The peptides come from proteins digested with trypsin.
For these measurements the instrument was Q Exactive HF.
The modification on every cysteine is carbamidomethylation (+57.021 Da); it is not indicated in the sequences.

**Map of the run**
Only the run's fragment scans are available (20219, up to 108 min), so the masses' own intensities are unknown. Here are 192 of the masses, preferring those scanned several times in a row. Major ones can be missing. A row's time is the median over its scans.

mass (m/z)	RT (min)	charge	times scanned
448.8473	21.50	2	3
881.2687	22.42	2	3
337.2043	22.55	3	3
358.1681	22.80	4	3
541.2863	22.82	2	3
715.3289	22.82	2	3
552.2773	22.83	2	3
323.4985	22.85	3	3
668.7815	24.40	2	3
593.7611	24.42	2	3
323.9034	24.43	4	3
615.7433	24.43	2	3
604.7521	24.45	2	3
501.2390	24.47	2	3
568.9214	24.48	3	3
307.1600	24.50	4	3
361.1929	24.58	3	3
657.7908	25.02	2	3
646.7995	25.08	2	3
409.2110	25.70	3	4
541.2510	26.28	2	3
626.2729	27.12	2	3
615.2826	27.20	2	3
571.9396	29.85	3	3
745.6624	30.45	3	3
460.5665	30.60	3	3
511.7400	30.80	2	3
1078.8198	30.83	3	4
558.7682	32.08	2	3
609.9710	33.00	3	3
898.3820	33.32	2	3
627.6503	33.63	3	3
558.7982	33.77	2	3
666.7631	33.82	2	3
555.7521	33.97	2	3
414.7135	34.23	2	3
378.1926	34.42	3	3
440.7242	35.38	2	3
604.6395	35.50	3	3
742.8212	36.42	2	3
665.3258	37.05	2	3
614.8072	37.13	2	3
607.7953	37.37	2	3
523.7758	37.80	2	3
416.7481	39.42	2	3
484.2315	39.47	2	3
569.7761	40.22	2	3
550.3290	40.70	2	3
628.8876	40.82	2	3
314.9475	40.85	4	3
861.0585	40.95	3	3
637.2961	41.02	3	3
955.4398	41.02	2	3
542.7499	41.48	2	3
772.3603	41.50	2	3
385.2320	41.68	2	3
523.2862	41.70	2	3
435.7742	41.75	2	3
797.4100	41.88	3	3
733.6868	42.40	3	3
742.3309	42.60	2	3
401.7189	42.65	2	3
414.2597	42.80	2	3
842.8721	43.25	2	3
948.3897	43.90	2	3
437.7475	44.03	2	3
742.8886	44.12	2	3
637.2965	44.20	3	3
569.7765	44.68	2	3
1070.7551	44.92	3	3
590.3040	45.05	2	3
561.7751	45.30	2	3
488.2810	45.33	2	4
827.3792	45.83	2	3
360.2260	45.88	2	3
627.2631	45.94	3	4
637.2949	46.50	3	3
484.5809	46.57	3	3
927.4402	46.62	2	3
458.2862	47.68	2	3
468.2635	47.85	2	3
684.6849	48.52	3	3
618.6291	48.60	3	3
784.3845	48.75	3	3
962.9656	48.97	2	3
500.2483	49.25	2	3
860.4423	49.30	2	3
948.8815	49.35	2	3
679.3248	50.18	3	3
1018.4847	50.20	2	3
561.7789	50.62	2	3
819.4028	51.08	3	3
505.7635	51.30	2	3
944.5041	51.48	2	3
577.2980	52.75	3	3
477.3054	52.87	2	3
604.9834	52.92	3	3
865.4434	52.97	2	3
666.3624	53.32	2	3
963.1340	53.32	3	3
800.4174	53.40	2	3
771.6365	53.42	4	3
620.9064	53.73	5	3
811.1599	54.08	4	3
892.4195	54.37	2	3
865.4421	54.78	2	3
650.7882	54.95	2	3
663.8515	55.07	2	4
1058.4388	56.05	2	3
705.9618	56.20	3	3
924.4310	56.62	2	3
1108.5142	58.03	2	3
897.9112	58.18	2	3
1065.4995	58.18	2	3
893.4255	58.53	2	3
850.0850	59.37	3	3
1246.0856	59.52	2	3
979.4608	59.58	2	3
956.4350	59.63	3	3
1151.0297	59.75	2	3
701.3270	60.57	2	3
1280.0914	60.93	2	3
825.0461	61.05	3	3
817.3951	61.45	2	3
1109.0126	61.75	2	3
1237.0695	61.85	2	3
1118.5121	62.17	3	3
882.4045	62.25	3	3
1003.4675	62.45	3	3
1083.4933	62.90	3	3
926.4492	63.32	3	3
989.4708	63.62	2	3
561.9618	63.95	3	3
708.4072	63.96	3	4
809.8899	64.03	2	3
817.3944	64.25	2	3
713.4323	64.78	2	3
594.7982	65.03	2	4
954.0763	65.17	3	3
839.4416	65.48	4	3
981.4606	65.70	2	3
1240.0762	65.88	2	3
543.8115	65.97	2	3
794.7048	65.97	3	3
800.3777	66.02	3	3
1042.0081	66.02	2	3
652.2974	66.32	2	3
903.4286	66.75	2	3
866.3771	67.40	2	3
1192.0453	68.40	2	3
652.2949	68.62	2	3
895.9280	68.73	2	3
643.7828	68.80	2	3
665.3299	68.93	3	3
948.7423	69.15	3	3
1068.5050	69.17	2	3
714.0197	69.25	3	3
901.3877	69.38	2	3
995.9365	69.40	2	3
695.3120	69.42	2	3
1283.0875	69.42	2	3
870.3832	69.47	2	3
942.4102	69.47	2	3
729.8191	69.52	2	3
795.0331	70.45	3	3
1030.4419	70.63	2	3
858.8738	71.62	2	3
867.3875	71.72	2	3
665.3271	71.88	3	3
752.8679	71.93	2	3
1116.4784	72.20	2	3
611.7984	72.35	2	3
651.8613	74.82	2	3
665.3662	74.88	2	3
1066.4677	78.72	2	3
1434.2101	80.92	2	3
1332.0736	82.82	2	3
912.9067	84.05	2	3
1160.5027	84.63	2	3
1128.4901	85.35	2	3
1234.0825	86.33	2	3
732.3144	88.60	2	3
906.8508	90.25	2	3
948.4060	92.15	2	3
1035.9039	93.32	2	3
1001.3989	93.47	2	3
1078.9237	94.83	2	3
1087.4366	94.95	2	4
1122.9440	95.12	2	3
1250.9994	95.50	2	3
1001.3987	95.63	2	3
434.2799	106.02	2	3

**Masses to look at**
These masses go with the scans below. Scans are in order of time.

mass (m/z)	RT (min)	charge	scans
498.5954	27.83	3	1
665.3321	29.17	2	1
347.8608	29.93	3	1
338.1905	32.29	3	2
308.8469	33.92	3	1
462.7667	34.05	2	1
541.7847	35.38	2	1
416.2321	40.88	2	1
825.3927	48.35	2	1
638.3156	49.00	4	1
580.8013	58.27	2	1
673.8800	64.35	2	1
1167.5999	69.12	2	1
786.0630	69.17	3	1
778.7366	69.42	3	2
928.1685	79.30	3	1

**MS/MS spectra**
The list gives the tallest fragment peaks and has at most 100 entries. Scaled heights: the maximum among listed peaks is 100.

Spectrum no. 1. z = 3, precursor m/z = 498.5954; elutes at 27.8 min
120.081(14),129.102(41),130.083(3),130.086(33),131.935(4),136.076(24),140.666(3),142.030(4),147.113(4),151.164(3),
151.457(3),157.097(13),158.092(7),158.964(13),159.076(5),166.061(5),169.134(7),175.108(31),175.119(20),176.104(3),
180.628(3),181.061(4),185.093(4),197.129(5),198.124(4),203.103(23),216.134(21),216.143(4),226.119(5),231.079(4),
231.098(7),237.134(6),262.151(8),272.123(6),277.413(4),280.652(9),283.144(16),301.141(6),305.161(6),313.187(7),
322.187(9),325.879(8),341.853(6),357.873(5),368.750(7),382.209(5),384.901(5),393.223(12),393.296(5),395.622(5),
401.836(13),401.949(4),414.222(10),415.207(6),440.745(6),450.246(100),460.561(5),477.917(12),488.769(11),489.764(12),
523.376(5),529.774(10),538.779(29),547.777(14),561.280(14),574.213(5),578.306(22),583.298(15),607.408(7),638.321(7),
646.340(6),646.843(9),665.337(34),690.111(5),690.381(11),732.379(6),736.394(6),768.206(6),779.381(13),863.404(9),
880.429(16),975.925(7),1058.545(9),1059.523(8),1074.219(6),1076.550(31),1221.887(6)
Top candidate: TTSKPVTNSQGAFR
Certainty: secure, 99%
Fragment assignments:
y4 450.246
y6 665.337
a2 175.108
y10 1076.550
y10²⁺ 538.779
b2 203.103
y5 578.306
int. SK 216.134
y1 175.119
y8 880.429
F immonium 120.081
y5-NH3 561.280
y7 779.381
y3 393.223
y10-H2O²⁺ 529.774
y10-H2O 1058.545
y2 322.187
y12²⁺+i 646.843
y8-NH3 863.404
y10-NH3 1059.523
y1-NH3 158.092
int. SKP 313.187
int. PV-CO 169.134
y12²⁺ 646.340
y2-NH3 305.161
b3-H2O 272.123
int. PV 197.129
b2-H2O 185.093
int. SK-H2O 198.124

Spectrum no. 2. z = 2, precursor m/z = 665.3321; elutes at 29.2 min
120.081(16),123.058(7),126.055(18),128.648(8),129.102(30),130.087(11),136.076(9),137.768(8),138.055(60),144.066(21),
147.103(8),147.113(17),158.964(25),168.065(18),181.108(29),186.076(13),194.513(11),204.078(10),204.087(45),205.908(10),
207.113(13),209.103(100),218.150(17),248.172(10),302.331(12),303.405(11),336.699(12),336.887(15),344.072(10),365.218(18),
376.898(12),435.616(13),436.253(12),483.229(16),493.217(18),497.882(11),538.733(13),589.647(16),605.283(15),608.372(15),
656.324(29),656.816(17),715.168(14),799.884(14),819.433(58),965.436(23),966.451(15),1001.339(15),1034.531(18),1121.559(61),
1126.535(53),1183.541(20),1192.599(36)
Top candidate: HASNTPGSAAAFAK
Certainty: secure, 99%
Fragment assignments:
b2 209.103
y12 1121.559
y9 819.433
y13 1192.599
y1-H2O 129.102
a2 181.108
prec-H2O²⁺ 656.324
b11 965.436
b13 1183.541
y3 365.218
b5-H2O 493.217
y11 1034.531
y1 147.113
y2 218.150
prec-NH3²⁺ 656.816
F immonium 120.081
b11²⁺ 483.229
y4 436.253
y1-NH3 130.087

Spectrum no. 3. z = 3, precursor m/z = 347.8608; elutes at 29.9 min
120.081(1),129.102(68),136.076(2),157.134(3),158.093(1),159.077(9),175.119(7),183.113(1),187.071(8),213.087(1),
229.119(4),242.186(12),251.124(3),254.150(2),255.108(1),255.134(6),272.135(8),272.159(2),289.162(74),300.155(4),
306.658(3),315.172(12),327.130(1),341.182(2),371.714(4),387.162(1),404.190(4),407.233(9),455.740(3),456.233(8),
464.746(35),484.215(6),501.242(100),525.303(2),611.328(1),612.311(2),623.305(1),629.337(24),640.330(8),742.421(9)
Top candidate: LDALYTFAK
Certainty: uncertain, 40%
Fragment assignments:
y1-H2O 129.102
y8²⁺ 464.746
y5 629.337
y5²⁺ 315.172
y7²⁺ 407.233
y6 742.421
y8-NH3²⁺ 456.233
y6²⁺ 371.714
b3 300.155
b2 229.119
y5-NH3²⁺ 306.658
y8-H2O²⁺ 455.740
a3 272.159
y5-NH3 612.311
Y immonium 136.076
F immonium 120.081
y3²⁺ 183.113
y5-H2O 611.328

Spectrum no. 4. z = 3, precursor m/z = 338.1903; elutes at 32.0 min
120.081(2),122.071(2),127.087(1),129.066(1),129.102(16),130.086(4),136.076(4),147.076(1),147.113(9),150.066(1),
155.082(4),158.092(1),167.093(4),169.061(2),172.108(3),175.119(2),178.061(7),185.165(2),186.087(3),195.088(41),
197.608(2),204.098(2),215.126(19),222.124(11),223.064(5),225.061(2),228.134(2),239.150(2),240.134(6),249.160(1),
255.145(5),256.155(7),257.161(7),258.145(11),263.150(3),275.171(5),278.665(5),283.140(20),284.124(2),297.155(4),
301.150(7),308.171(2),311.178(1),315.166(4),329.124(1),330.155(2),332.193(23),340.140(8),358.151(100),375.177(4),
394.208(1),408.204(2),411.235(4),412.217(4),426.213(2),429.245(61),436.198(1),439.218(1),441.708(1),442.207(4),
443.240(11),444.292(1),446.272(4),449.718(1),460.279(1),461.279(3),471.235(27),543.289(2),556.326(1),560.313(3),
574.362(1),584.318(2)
Top candidate: GHYILPGQK
Certainty: secure, 99%
Fragment assignments:
b3 358.151
y4 429.245
b2 195.088
b4 471.235
y3 332.193
int. PGQ 283.140
y4²⁺ 215.126
y1-H2O 129.102
y2-NH3 258.145
a4 443.240
y1 147.113
b3-H2O 340.140
y2-H2O 257.161
y2 275.171
Y immonium 136.076
int. PG 155.082
y4-H2O 411.235
y1-NH3 130.086
y4-NH3 412.217
y3-NH3 315.166
a2 167.093
int. GQ 186.087
b5 584.318
a3 330.155
a5 556.326
int. PG-CO 127.087
int. GQ-CO 158.092

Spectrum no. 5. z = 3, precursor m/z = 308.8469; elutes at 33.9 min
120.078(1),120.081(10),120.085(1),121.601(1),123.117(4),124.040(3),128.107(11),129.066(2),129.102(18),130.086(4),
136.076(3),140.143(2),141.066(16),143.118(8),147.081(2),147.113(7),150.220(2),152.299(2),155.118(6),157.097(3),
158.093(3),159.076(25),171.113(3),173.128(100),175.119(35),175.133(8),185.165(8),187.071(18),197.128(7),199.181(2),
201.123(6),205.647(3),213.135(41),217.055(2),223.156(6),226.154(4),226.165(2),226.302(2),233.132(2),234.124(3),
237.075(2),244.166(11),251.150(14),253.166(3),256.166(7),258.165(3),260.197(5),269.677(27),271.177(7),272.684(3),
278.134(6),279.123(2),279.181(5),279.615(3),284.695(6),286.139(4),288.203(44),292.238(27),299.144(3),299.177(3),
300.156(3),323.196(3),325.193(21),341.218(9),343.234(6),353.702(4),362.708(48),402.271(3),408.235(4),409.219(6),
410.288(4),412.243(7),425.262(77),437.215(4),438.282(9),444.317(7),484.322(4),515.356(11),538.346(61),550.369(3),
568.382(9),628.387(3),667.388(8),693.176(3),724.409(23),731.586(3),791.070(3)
Top candidate: TVGELHLR
Certainty: secure, 99%
Fragment assignments:
a2 173.128
y3 425.262
y4 538.346
y6²⁺ 362.708
y2 288.203
y3²⁺ 213.135
y1 175.119
y4²⁺ 269.677
int. GE-CO 159.076
y6 724.409
y5-H2O²⁺ 325.193
int. GE 187.071
int. VG-CO 129.102
int. LH 251.150
y5 667.388
y7²⁺ 412.243
y2-NH3 271.177
int. LH-CO 223.156
b2 201.123
y3-NH3 408.235
int. VGE 286.139
int. GELH 437.215
y6-H2O²⁺ 353.702
y1-NH3 158.093
int. VG 157.097
int. GEL 300.156

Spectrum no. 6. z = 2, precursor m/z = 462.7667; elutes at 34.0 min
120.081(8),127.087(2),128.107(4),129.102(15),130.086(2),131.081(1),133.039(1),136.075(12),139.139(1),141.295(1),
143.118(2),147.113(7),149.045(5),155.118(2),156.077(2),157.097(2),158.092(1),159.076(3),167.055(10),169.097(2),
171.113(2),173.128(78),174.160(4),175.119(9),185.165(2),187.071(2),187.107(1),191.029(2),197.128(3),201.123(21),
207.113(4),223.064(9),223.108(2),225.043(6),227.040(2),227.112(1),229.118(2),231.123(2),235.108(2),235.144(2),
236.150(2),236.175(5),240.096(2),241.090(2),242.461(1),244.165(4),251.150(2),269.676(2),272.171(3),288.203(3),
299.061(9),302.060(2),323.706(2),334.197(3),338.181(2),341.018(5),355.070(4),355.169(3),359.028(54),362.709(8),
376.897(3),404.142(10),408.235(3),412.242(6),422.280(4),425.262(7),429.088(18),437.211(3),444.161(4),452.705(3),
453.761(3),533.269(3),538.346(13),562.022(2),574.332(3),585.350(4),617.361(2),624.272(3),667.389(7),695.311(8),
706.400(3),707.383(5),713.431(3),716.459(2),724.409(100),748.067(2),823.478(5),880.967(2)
Same neutral mass as scan 5, in a different charge state and at about the same time. Shared peaks include that scan's y2, y3, y4, y4²⁺, y5, y6, y6²⁺ and y7²⁺.
Top candidate: TVGELHLR
Certainty: secure, 99%
Fragment assignments:
y6 724.409
a2 173.128
b2 201.123
int. VG-CO 129.102
y4 538.346
y1 175.119
y6²⁺ 362.709
y3 425.262
y5 667.389
y7²⁺ 412.242
y7 823.478
y6-NH3 707.383
y5²⁺ 334.197
y6-H2O 706.400
y3-NH3 408.235
int. GELH 437.211
prec-H2O²⁺ 453.761
int. GE-CO 159.076
y2 288.203
y4²⁺ 269.676
int. GE 187.071
int. LH 251.150
int. VG 157.097
y1-NH3 158.092

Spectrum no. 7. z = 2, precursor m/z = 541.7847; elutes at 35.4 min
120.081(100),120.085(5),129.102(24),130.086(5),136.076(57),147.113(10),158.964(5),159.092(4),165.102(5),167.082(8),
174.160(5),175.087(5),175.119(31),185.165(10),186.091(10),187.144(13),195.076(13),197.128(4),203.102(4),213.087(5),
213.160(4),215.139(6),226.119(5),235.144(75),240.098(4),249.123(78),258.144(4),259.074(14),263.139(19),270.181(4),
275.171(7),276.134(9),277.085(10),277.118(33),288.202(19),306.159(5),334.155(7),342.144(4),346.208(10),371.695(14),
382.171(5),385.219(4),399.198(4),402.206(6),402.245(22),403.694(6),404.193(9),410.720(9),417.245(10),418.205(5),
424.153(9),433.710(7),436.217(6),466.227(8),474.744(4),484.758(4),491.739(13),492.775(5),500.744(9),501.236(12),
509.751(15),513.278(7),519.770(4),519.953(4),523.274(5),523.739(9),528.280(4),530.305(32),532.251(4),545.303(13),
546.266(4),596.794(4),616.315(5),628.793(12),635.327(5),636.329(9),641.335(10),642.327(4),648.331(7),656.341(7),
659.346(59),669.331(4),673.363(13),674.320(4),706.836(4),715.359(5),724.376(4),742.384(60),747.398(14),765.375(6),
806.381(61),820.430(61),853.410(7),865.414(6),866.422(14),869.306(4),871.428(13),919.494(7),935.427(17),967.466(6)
Top candidate: YVFQQAAQK
Certainty: secure, 99%
Fragment assignments:
F immonium 120.081
a2 235.144
y7 820.430
Y immonium 136.076
y1-H2O 129.102
b2 263.139
y5 545.303
y6 673.363
y3 346.208
y4 417.245
y1 147.113
y7²⁺ 410.720
int. FQQ 404.193
y8 919.494
y6-NH3 656.341
y2 275.171
y7-NH3²⁺ 402.206
y1-NH3 130.086
int. QQAA 399.198
y5-NH3 528.280
y2-NH3 258.144
Probably co-isolated: FEM(ox)EQNLR [z=2] - y1 175.119, b2 277.118, y2 288.202, y3 402.245, b3 424.153, y4 530.305, y5 659.346, y6 806.381, y7 935.427

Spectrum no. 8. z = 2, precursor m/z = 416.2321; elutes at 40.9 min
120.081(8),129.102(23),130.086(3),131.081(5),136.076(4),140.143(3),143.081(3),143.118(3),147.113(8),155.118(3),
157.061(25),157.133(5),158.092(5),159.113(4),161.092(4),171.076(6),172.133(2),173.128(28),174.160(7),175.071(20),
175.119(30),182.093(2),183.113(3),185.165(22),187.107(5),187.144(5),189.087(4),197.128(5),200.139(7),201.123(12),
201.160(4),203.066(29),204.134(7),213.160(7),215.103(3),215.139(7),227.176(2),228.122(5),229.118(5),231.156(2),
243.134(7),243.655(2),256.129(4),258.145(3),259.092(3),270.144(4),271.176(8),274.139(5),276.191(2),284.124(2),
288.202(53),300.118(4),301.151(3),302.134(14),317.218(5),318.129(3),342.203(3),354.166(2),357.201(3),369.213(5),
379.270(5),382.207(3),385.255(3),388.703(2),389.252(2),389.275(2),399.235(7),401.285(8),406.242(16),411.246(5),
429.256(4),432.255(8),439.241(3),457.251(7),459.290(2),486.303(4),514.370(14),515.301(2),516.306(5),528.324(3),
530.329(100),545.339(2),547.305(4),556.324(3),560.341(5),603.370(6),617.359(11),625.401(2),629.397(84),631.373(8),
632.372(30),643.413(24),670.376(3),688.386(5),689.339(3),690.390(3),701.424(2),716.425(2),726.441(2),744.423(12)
Top candidate: SDVIEIR
Certainty: favoured, 65%
Fragment assignments:
y4 530.329
y5 629.397
y2 288.202
y1 175.119
b2 203.066
int. VI-CO 185.165
a2 175.071
b3 302.134
y6 744.423
y2-NH3 271.176
int. IE-CO 215.139
y3-H2O 399.235
int. VI 213.160
int. IE 243.134
y1-NH3 158.092
int. DV-CO 187.107
a3 274.139
int. VIE 342.203
int. DV 215.103
b3-H2O 284.124

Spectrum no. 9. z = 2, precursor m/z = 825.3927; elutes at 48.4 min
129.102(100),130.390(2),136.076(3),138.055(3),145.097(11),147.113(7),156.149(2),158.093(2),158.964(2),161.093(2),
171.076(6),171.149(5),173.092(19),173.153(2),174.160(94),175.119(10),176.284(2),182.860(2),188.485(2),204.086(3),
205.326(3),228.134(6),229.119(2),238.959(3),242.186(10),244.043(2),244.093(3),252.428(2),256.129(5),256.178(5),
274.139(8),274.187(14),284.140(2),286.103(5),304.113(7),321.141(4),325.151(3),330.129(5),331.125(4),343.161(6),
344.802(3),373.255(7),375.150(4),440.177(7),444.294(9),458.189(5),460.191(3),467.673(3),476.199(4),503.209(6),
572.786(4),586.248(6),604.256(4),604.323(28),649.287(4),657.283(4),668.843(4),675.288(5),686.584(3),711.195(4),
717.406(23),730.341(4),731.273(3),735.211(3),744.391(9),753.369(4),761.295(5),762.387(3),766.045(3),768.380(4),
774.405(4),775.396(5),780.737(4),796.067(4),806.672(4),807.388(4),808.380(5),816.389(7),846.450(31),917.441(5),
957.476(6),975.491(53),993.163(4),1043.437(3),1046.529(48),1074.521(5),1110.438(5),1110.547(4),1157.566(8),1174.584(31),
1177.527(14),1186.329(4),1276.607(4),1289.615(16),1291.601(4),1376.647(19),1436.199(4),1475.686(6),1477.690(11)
Top candidate: TATSDQAEEICAVVR
Certainty: secure, 99%
Fragment assignments:
y8 975.491
y9 1046.529
y7 846.450
y10 1174.584
y5 604.323
y6 717.406
y12 1376.647
b2 173.092
y11 1289.615
y2 274.187
a2 145.097
y13 1477.690
y1 175.119
y4 444.294
y10-NH3 1157.566
b3 274.139
y3 373.255
int. TSD 304.113
prec-H2O²⁺ 816.389
b4-H2O 343.161
b6-H2O 586.248
y8-H2O 957.476
int. TSD-H2O 286.103
b7 675.288
b5-H2O 458.189
y2-H2O 256.178
b3-H2O 256.129
int. AEE 330.129
int. SDQ 331.125
b6 604.256
b7-H2O 657.283
int. ATSD 375.150
b5 476.199
y13-H2O²⁺ 730.341
int. DQ 244.093
y1-NH3 158.093

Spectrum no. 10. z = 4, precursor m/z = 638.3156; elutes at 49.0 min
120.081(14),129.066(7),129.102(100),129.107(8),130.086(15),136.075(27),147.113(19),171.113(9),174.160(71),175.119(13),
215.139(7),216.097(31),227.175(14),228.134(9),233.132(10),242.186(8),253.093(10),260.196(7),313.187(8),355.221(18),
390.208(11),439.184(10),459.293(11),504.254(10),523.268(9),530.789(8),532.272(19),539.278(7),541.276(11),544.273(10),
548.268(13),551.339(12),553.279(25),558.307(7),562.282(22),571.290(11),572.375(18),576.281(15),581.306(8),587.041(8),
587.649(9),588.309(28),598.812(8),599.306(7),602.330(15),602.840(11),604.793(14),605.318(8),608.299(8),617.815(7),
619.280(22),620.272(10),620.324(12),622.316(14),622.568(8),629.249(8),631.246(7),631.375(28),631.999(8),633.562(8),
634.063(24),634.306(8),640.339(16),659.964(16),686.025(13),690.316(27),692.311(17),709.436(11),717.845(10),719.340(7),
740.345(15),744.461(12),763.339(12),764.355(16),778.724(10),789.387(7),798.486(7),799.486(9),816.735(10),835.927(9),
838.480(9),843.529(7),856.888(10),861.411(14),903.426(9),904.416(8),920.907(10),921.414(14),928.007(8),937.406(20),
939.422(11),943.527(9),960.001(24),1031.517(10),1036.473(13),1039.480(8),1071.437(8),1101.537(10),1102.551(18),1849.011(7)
Top candidate: TNYDHPSAM(ox)DHSLLLEHLQALK at M+1
Certainty: secure, 99%
Fragment assignments:
y1-H2O 129.102
b2 216.097
Y immonium 136.075
y17²⁺ 960.001
y1 147.113
y6²⁺ 355.221
y5 572.375
b17³⁺ 659.964
y17³⁺ 640.339
b19³⁺ 740.345
y1-NH3 130.086
b16²⁺+i 921.414
y18³⁺ 686.025
y4 459.293
y6 709.436
b16²⁺ 920.907
y20³⁺ 778.724
y21³⁺ 816.735
y7 838.480
y17-CH4SO²⁺ 928.007
prec-H2O⁴⁺ 633.562
y2-H2O 242.186
int. LQA 313.187
y2 260.196
b5 631.246

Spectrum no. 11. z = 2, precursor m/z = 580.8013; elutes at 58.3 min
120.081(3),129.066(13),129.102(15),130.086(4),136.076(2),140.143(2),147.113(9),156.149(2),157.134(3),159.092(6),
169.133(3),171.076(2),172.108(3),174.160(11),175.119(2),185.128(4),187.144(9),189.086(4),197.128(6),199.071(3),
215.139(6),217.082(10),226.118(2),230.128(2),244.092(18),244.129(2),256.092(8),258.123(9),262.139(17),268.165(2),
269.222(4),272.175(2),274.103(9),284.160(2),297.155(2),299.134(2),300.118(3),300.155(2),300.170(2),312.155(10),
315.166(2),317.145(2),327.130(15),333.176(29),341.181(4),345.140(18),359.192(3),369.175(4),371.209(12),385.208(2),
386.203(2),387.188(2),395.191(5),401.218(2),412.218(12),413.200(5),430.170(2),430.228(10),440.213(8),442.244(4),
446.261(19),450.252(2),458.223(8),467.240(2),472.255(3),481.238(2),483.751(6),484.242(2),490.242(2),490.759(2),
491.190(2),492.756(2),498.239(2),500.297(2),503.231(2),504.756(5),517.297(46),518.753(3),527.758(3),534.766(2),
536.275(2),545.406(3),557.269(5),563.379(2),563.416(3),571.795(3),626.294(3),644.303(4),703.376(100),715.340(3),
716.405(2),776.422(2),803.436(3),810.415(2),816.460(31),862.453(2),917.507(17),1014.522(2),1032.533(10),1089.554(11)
Top candidate: AGDTLWALADK
Certainty: secure, 99%
Fragment assignments:
y6 703.376
y5 517.297
y7 816.460
y3 333.176
y4 446.261
b3 244.092
b4 345.140
y2 262.139
y8 917.507
b4-H2O 327.130
y1-H2O 129.102
b2 129.066
int. LWA 371.209
y10 1089.554
y9 1032.533
a5 430.228
int. DT 217.082
y1 147.113
int. GDT 274.103
int. WA 258.123
int. TL-CO 187.144
b5-H2O 440.213
int. GDT-H2O 256.092
b5 458.223
int. TL-H2O 197.128
W immonium 159.092
int. TL 215.139
int. AL 185.128
b6 644.303
y1-NH3 130.086
int. WALA 442.244
int. DT-CO 189.086
b6-H2O 626.294
int. AL-CO 157.134
int. DT-H2O 199.071
prec-H2O²⁺ 571.795
int. TLWA 472.255
b7 715.340
y8-H2O²⁺ 450.252
int. TLW 401.218
int. GDTL 387.188
int. LW 300.170
y9-H2O 1014.522
y2-H2O 244.129
y10-H2O²⁺ 536.275
int. WA-CO 230.128
int. LW-CO 272.175
a4 317.145
y3-H2O 315.166
int. LAD 300.155
b8-H2O 810.415

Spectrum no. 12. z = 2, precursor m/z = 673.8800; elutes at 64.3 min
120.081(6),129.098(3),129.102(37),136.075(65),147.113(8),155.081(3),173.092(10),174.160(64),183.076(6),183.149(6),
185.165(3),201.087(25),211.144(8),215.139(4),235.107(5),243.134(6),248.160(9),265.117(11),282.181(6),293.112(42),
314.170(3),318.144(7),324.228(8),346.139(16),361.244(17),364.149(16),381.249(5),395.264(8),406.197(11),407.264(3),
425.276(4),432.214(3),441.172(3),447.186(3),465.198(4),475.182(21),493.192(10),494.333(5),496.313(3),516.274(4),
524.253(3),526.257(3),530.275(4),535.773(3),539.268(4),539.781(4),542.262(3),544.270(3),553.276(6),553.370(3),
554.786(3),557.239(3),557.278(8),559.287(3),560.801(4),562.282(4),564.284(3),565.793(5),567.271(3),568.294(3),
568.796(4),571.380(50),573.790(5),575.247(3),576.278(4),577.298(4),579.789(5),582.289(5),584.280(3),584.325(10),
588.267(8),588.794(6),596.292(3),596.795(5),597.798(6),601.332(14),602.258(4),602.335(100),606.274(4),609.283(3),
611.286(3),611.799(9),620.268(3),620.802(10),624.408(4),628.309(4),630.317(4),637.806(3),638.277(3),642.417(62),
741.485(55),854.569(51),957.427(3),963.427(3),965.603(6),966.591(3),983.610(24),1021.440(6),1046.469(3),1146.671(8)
Top candidate: EAYELVAPILTK
Certainty: secure, 99%
Fragment assignments:
Y immonium 136.075
y6 642.417
y7 741.485
y8 854.569
y5 571.380
int. YE 293.112
y1-H2O 129.102
b2 201.087
y9 983.610
b4-H2O 475.182
y3 361.244
b3-H2O 346.139
b3 364.149
int. YE-CO 265.117
int. YEL 406.197
b4 493.192
a2 173.092
y2 248.160
int. PIL 324.228
y10 1146.671
y1 147.113
int. PI 211.144
int. APIL 395.264
b5-H2O 588.267
b2-H2O 183.076
int. PI-CO 183.149
int. EL 243.134
int. API 282.181
y9-H2O 965.603
int. LVAP 381.249
int. AY 235.107
y6-H2O 624.408
int. LT 215.139
b5 606.274
a4 465.198
int. PILT 425.276
y5-H2O 553.370
y9-NH3 966.591

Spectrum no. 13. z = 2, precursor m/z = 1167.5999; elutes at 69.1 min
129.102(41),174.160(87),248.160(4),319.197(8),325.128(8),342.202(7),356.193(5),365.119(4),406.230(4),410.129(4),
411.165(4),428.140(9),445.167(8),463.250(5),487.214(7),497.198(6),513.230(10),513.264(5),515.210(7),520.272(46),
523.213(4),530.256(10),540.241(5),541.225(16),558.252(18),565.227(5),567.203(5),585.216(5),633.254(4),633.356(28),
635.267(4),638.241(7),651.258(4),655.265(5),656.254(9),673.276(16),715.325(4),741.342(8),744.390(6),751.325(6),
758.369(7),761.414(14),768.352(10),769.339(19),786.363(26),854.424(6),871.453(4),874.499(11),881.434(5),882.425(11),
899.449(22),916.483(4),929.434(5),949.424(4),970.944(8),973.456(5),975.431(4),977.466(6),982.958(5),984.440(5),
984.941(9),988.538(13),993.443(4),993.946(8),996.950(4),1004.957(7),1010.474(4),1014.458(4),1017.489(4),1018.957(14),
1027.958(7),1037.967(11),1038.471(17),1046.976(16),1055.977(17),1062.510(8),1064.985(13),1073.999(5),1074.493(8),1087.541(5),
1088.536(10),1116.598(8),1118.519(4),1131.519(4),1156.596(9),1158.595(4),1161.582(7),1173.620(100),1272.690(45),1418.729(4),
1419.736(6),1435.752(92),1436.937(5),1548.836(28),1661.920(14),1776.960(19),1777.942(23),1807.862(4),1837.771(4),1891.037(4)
Top candidate: ASDGNIDLIYVGQNLQIGGSATK
Certainty: secure, 99%
Fragment assignments:
y12 1173.620
y14 1435.752
y6 520.272
y13 1272.690
y1-H2O 129.102
y7 633.356
y15 1548.836
b8 786.363
b9 899.449
b8-NH3 769.339
y17 1776.960
b6 558.252
b6-NH3 541.225
b7 673.276
y8 761.414
y16 1661.920
y10 988.538
y9 874.499
b9-NH3 882.425
b8-H2O 768.352
a6 530.256
b5-NH3 428.140
b7-NH3 656.254
y12-NH3 1156.596
b10 1062.510
y11 1116.598
y3 319.197
b5 445.167
a8 758.369
b11 1161.582
int. IDL 342.202
y14-NH3+i 1419.736
y8-NH3 744.390
int. QNL 356.193
b9-H2O 881.434
b7-H2O 655.265
y5 463.250
b6-H2O 540.241
a9 871.453
prec-H2O²⁺ 1158.595
y14-NH3 1418.729
y2 248.160
y4 406.230

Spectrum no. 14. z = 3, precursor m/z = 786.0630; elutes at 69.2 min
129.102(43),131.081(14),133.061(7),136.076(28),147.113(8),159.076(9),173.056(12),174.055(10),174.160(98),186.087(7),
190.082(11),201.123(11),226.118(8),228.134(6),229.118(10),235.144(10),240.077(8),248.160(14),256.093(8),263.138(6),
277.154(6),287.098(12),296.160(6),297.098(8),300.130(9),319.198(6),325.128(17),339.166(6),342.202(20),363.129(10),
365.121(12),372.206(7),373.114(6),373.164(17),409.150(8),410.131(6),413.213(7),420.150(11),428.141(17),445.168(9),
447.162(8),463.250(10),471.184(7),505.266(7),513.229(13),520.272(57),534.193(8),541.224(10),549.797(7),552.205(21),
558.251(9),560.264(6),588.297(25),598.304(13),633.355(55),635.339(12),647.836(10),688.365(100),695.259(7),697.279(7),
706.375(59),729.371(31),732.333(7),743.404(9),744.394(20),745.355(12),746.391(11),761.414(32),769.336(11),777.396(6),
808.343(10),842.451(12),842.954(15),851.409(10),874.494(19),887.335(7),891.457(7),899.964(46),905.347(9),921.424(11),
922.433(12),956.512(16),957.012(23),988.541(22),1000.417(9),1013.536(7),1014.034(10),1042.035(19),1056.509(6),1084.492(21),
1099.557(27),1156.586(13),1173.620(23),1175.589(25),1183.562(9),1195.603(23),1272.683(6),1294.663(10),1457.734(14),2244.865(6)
Against scan 13, this peptide measures about 21.98 Da heavier. Recurring here: that scan's y5, y6, y7, y8, y9, y10, y12 and y13. Moved by the same mass: that scan's b7 to 695.259, b8 to 808.343, b9 to 921.424, b10 to 1084.492, b11 to 1183.562.
Top candidate: ASDGNIDLIYVGQNLQIGGSATK plus a sodium ion in place of a proton (+21.982 Da), site not determined
Certainty: probable, 90%
Fragment assignments:
y6 520.272
y7 633.355
y17²⁺ 899.964
y1-H2O 129.102
y8 761.414
Y immonium 136.076
y21²⁺ 1099.557
y12 1173.620
y18²⁺+i 957.012
y10 988.541
b10 1084.492
y8-NH3 744.394
y20²⁺ 1042.035
y9 874.494
b5-NH3 428.141
y18²⁺ 956.512
y2 248.160
a2 131.081
y12-NH3 1156.586
int. DGN 287.098
b9+i 922.433
b9 921.424
b8 808.343
b6-NH3 541.224
y5 463.250
y19²⁺+i 1014.034
b11 1183.562
y8-H2O 743.404
b2 159.076
b5 445.168
int. GQN 300.130
b6 558.251
b3-H2O 256.093
y1 147.113
int. GQNL 413.213
y11-H2O²⁺ 549.797
b7 695.259
y19²⁺ 1013.536
y8-H2O²⁺ 372.206
y17-NH3²⁺ 891.457
y3 319.198
y13 1272.683
int. IGG 228.134

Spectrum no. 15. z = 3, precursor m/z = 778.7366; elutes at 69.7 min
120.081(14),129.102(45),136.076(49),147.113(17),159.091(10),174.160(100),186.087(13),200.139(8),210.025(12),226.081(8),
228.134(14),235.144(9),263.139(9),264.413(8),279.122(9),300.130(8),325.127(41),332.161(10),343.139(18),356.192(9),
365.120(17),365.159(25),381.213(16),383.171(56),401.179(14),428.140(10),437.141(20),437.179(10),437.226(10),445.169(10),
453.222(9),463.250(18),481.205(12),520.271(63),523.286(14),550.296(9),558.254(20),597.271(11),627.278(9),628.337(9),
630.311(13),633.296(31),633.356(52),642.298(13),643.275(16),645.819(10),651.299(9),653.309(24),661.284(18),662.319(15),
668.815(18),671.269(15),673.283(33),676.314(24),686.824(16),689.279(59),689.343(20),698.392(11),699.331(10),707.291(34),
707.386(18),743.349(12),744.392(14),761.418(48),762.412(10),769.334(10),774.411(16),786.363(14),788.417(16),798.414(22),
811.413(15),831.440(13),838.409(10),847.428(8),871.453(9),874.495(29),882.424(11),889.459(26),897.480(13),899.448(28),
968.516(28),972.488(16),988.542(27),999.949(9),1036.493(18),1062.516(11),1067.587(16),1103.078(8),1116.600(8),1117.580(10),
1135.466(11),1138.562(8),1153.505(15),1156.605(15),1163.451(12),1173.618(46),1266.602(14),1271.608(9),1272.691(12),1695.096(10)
Same neutral mass as scan 13, at another charge. Recurring here: scan 13's y6, y7, y8, y9, y10, y11, y12 and y13.
Top candidate: ASDGNIDLIYVGQNLQIGGSATK
Certainty: secure, 99%
Fragment assignments:
y6 520.271
y7 633.356
Y immonium 136.076
y8 761.418
y12 1173.618
y1-H2O 129.102
b7 673.283
y9 874.495
b9 899.448
y10 988.542
b6 558.254
y5 463.250
y1 147.113
y8²⁺ 381.213
y12-NH3 1156.605
int. IGG 228.134
y8-NH3 744.392
b8 786.363
y13 1272.691
b9-NH3 882.424
b10 1062.516
b5 445.169
b5-NH3 428.140
b8-NH3 769.334
y13-NH3²⁺ 628.337
int. QNL 356.192
a9 871.453
y11-NH3²⁺ 550.296
y11 1116.600
int. GQN 300.130

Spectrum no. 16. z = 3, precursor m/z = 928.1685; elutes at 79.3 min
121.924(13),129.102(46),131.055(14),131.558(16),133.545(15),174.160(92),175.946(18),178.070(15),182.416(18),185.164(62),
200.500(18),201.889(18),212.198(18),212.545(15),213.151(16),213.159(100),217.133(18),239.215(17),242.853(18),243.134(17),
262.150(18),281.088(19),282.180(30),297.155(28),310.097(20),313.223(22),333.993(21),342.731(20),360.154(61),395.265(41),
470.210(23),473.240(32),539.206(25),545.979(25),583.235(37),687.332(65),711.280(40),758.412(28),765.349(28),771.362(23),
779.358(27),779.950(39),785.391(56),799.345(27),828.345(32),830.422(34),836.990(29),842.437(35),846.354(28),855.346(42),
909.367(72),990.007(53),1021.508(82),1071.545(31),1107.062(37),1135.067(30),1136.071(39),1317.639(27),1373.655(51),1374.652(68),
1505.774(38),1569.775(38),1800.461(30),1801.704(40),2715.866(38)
Top candidate: LVLSVGAVPFDLPVPGHDLANIYAM(ox)R at M+2
Certainty: uncertain, 60%
Fragment assignments:
b2 213.159
y18²⁺ 1021.508
y12+i 1374.652
y12²⁺ 687.332
a2 185.164
int. PFD 360.154
y14²⁺ 785.391
y12 1373.655
b4-H2O 395.265
y14 1569.775
y14-CH4SO 1505.774
int. PFDL 473.240
y21²⁺ 1135.067

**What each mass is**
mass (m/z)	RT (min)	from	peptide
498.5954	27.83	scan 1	TTSKPVTNSQGAFR
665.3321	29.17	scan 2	HASNTPGSAAAFAK
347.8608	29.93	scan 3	LDALYTFAK (only a guess)
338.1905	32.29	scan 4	GHYILPGQK
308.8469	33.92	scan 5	TVGELHLR
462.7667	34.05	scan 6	TVGELHLR
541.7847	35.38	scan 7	YVFQQAAQK
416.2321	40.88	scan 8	SDVIEIR (uncertain)
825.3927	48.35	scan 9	TATSDQAEEICAVVR
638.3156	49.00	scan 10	TNYDHPSAM(ox)DHSLLLEHLQALK at M+1
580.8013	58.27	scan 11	AGDTLWALADK
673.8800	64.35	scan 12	EAYELVAPILTK
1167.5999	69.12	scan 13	ASDGNIDLIYVGQNLQIGGSATK
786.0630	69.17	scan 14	ASDGNIDLIYVGQNLQIGGSATK and a sodium ion in place of a proton (+21.982 Da), position not fixed by the fragments
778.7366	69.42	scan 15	ASDGNIDLIYVGQNLQIGGSATK
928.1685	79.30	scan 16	LVLSVGAVPFDLPVPGHDLANIYAM(ox)R at M+2 (uncertain)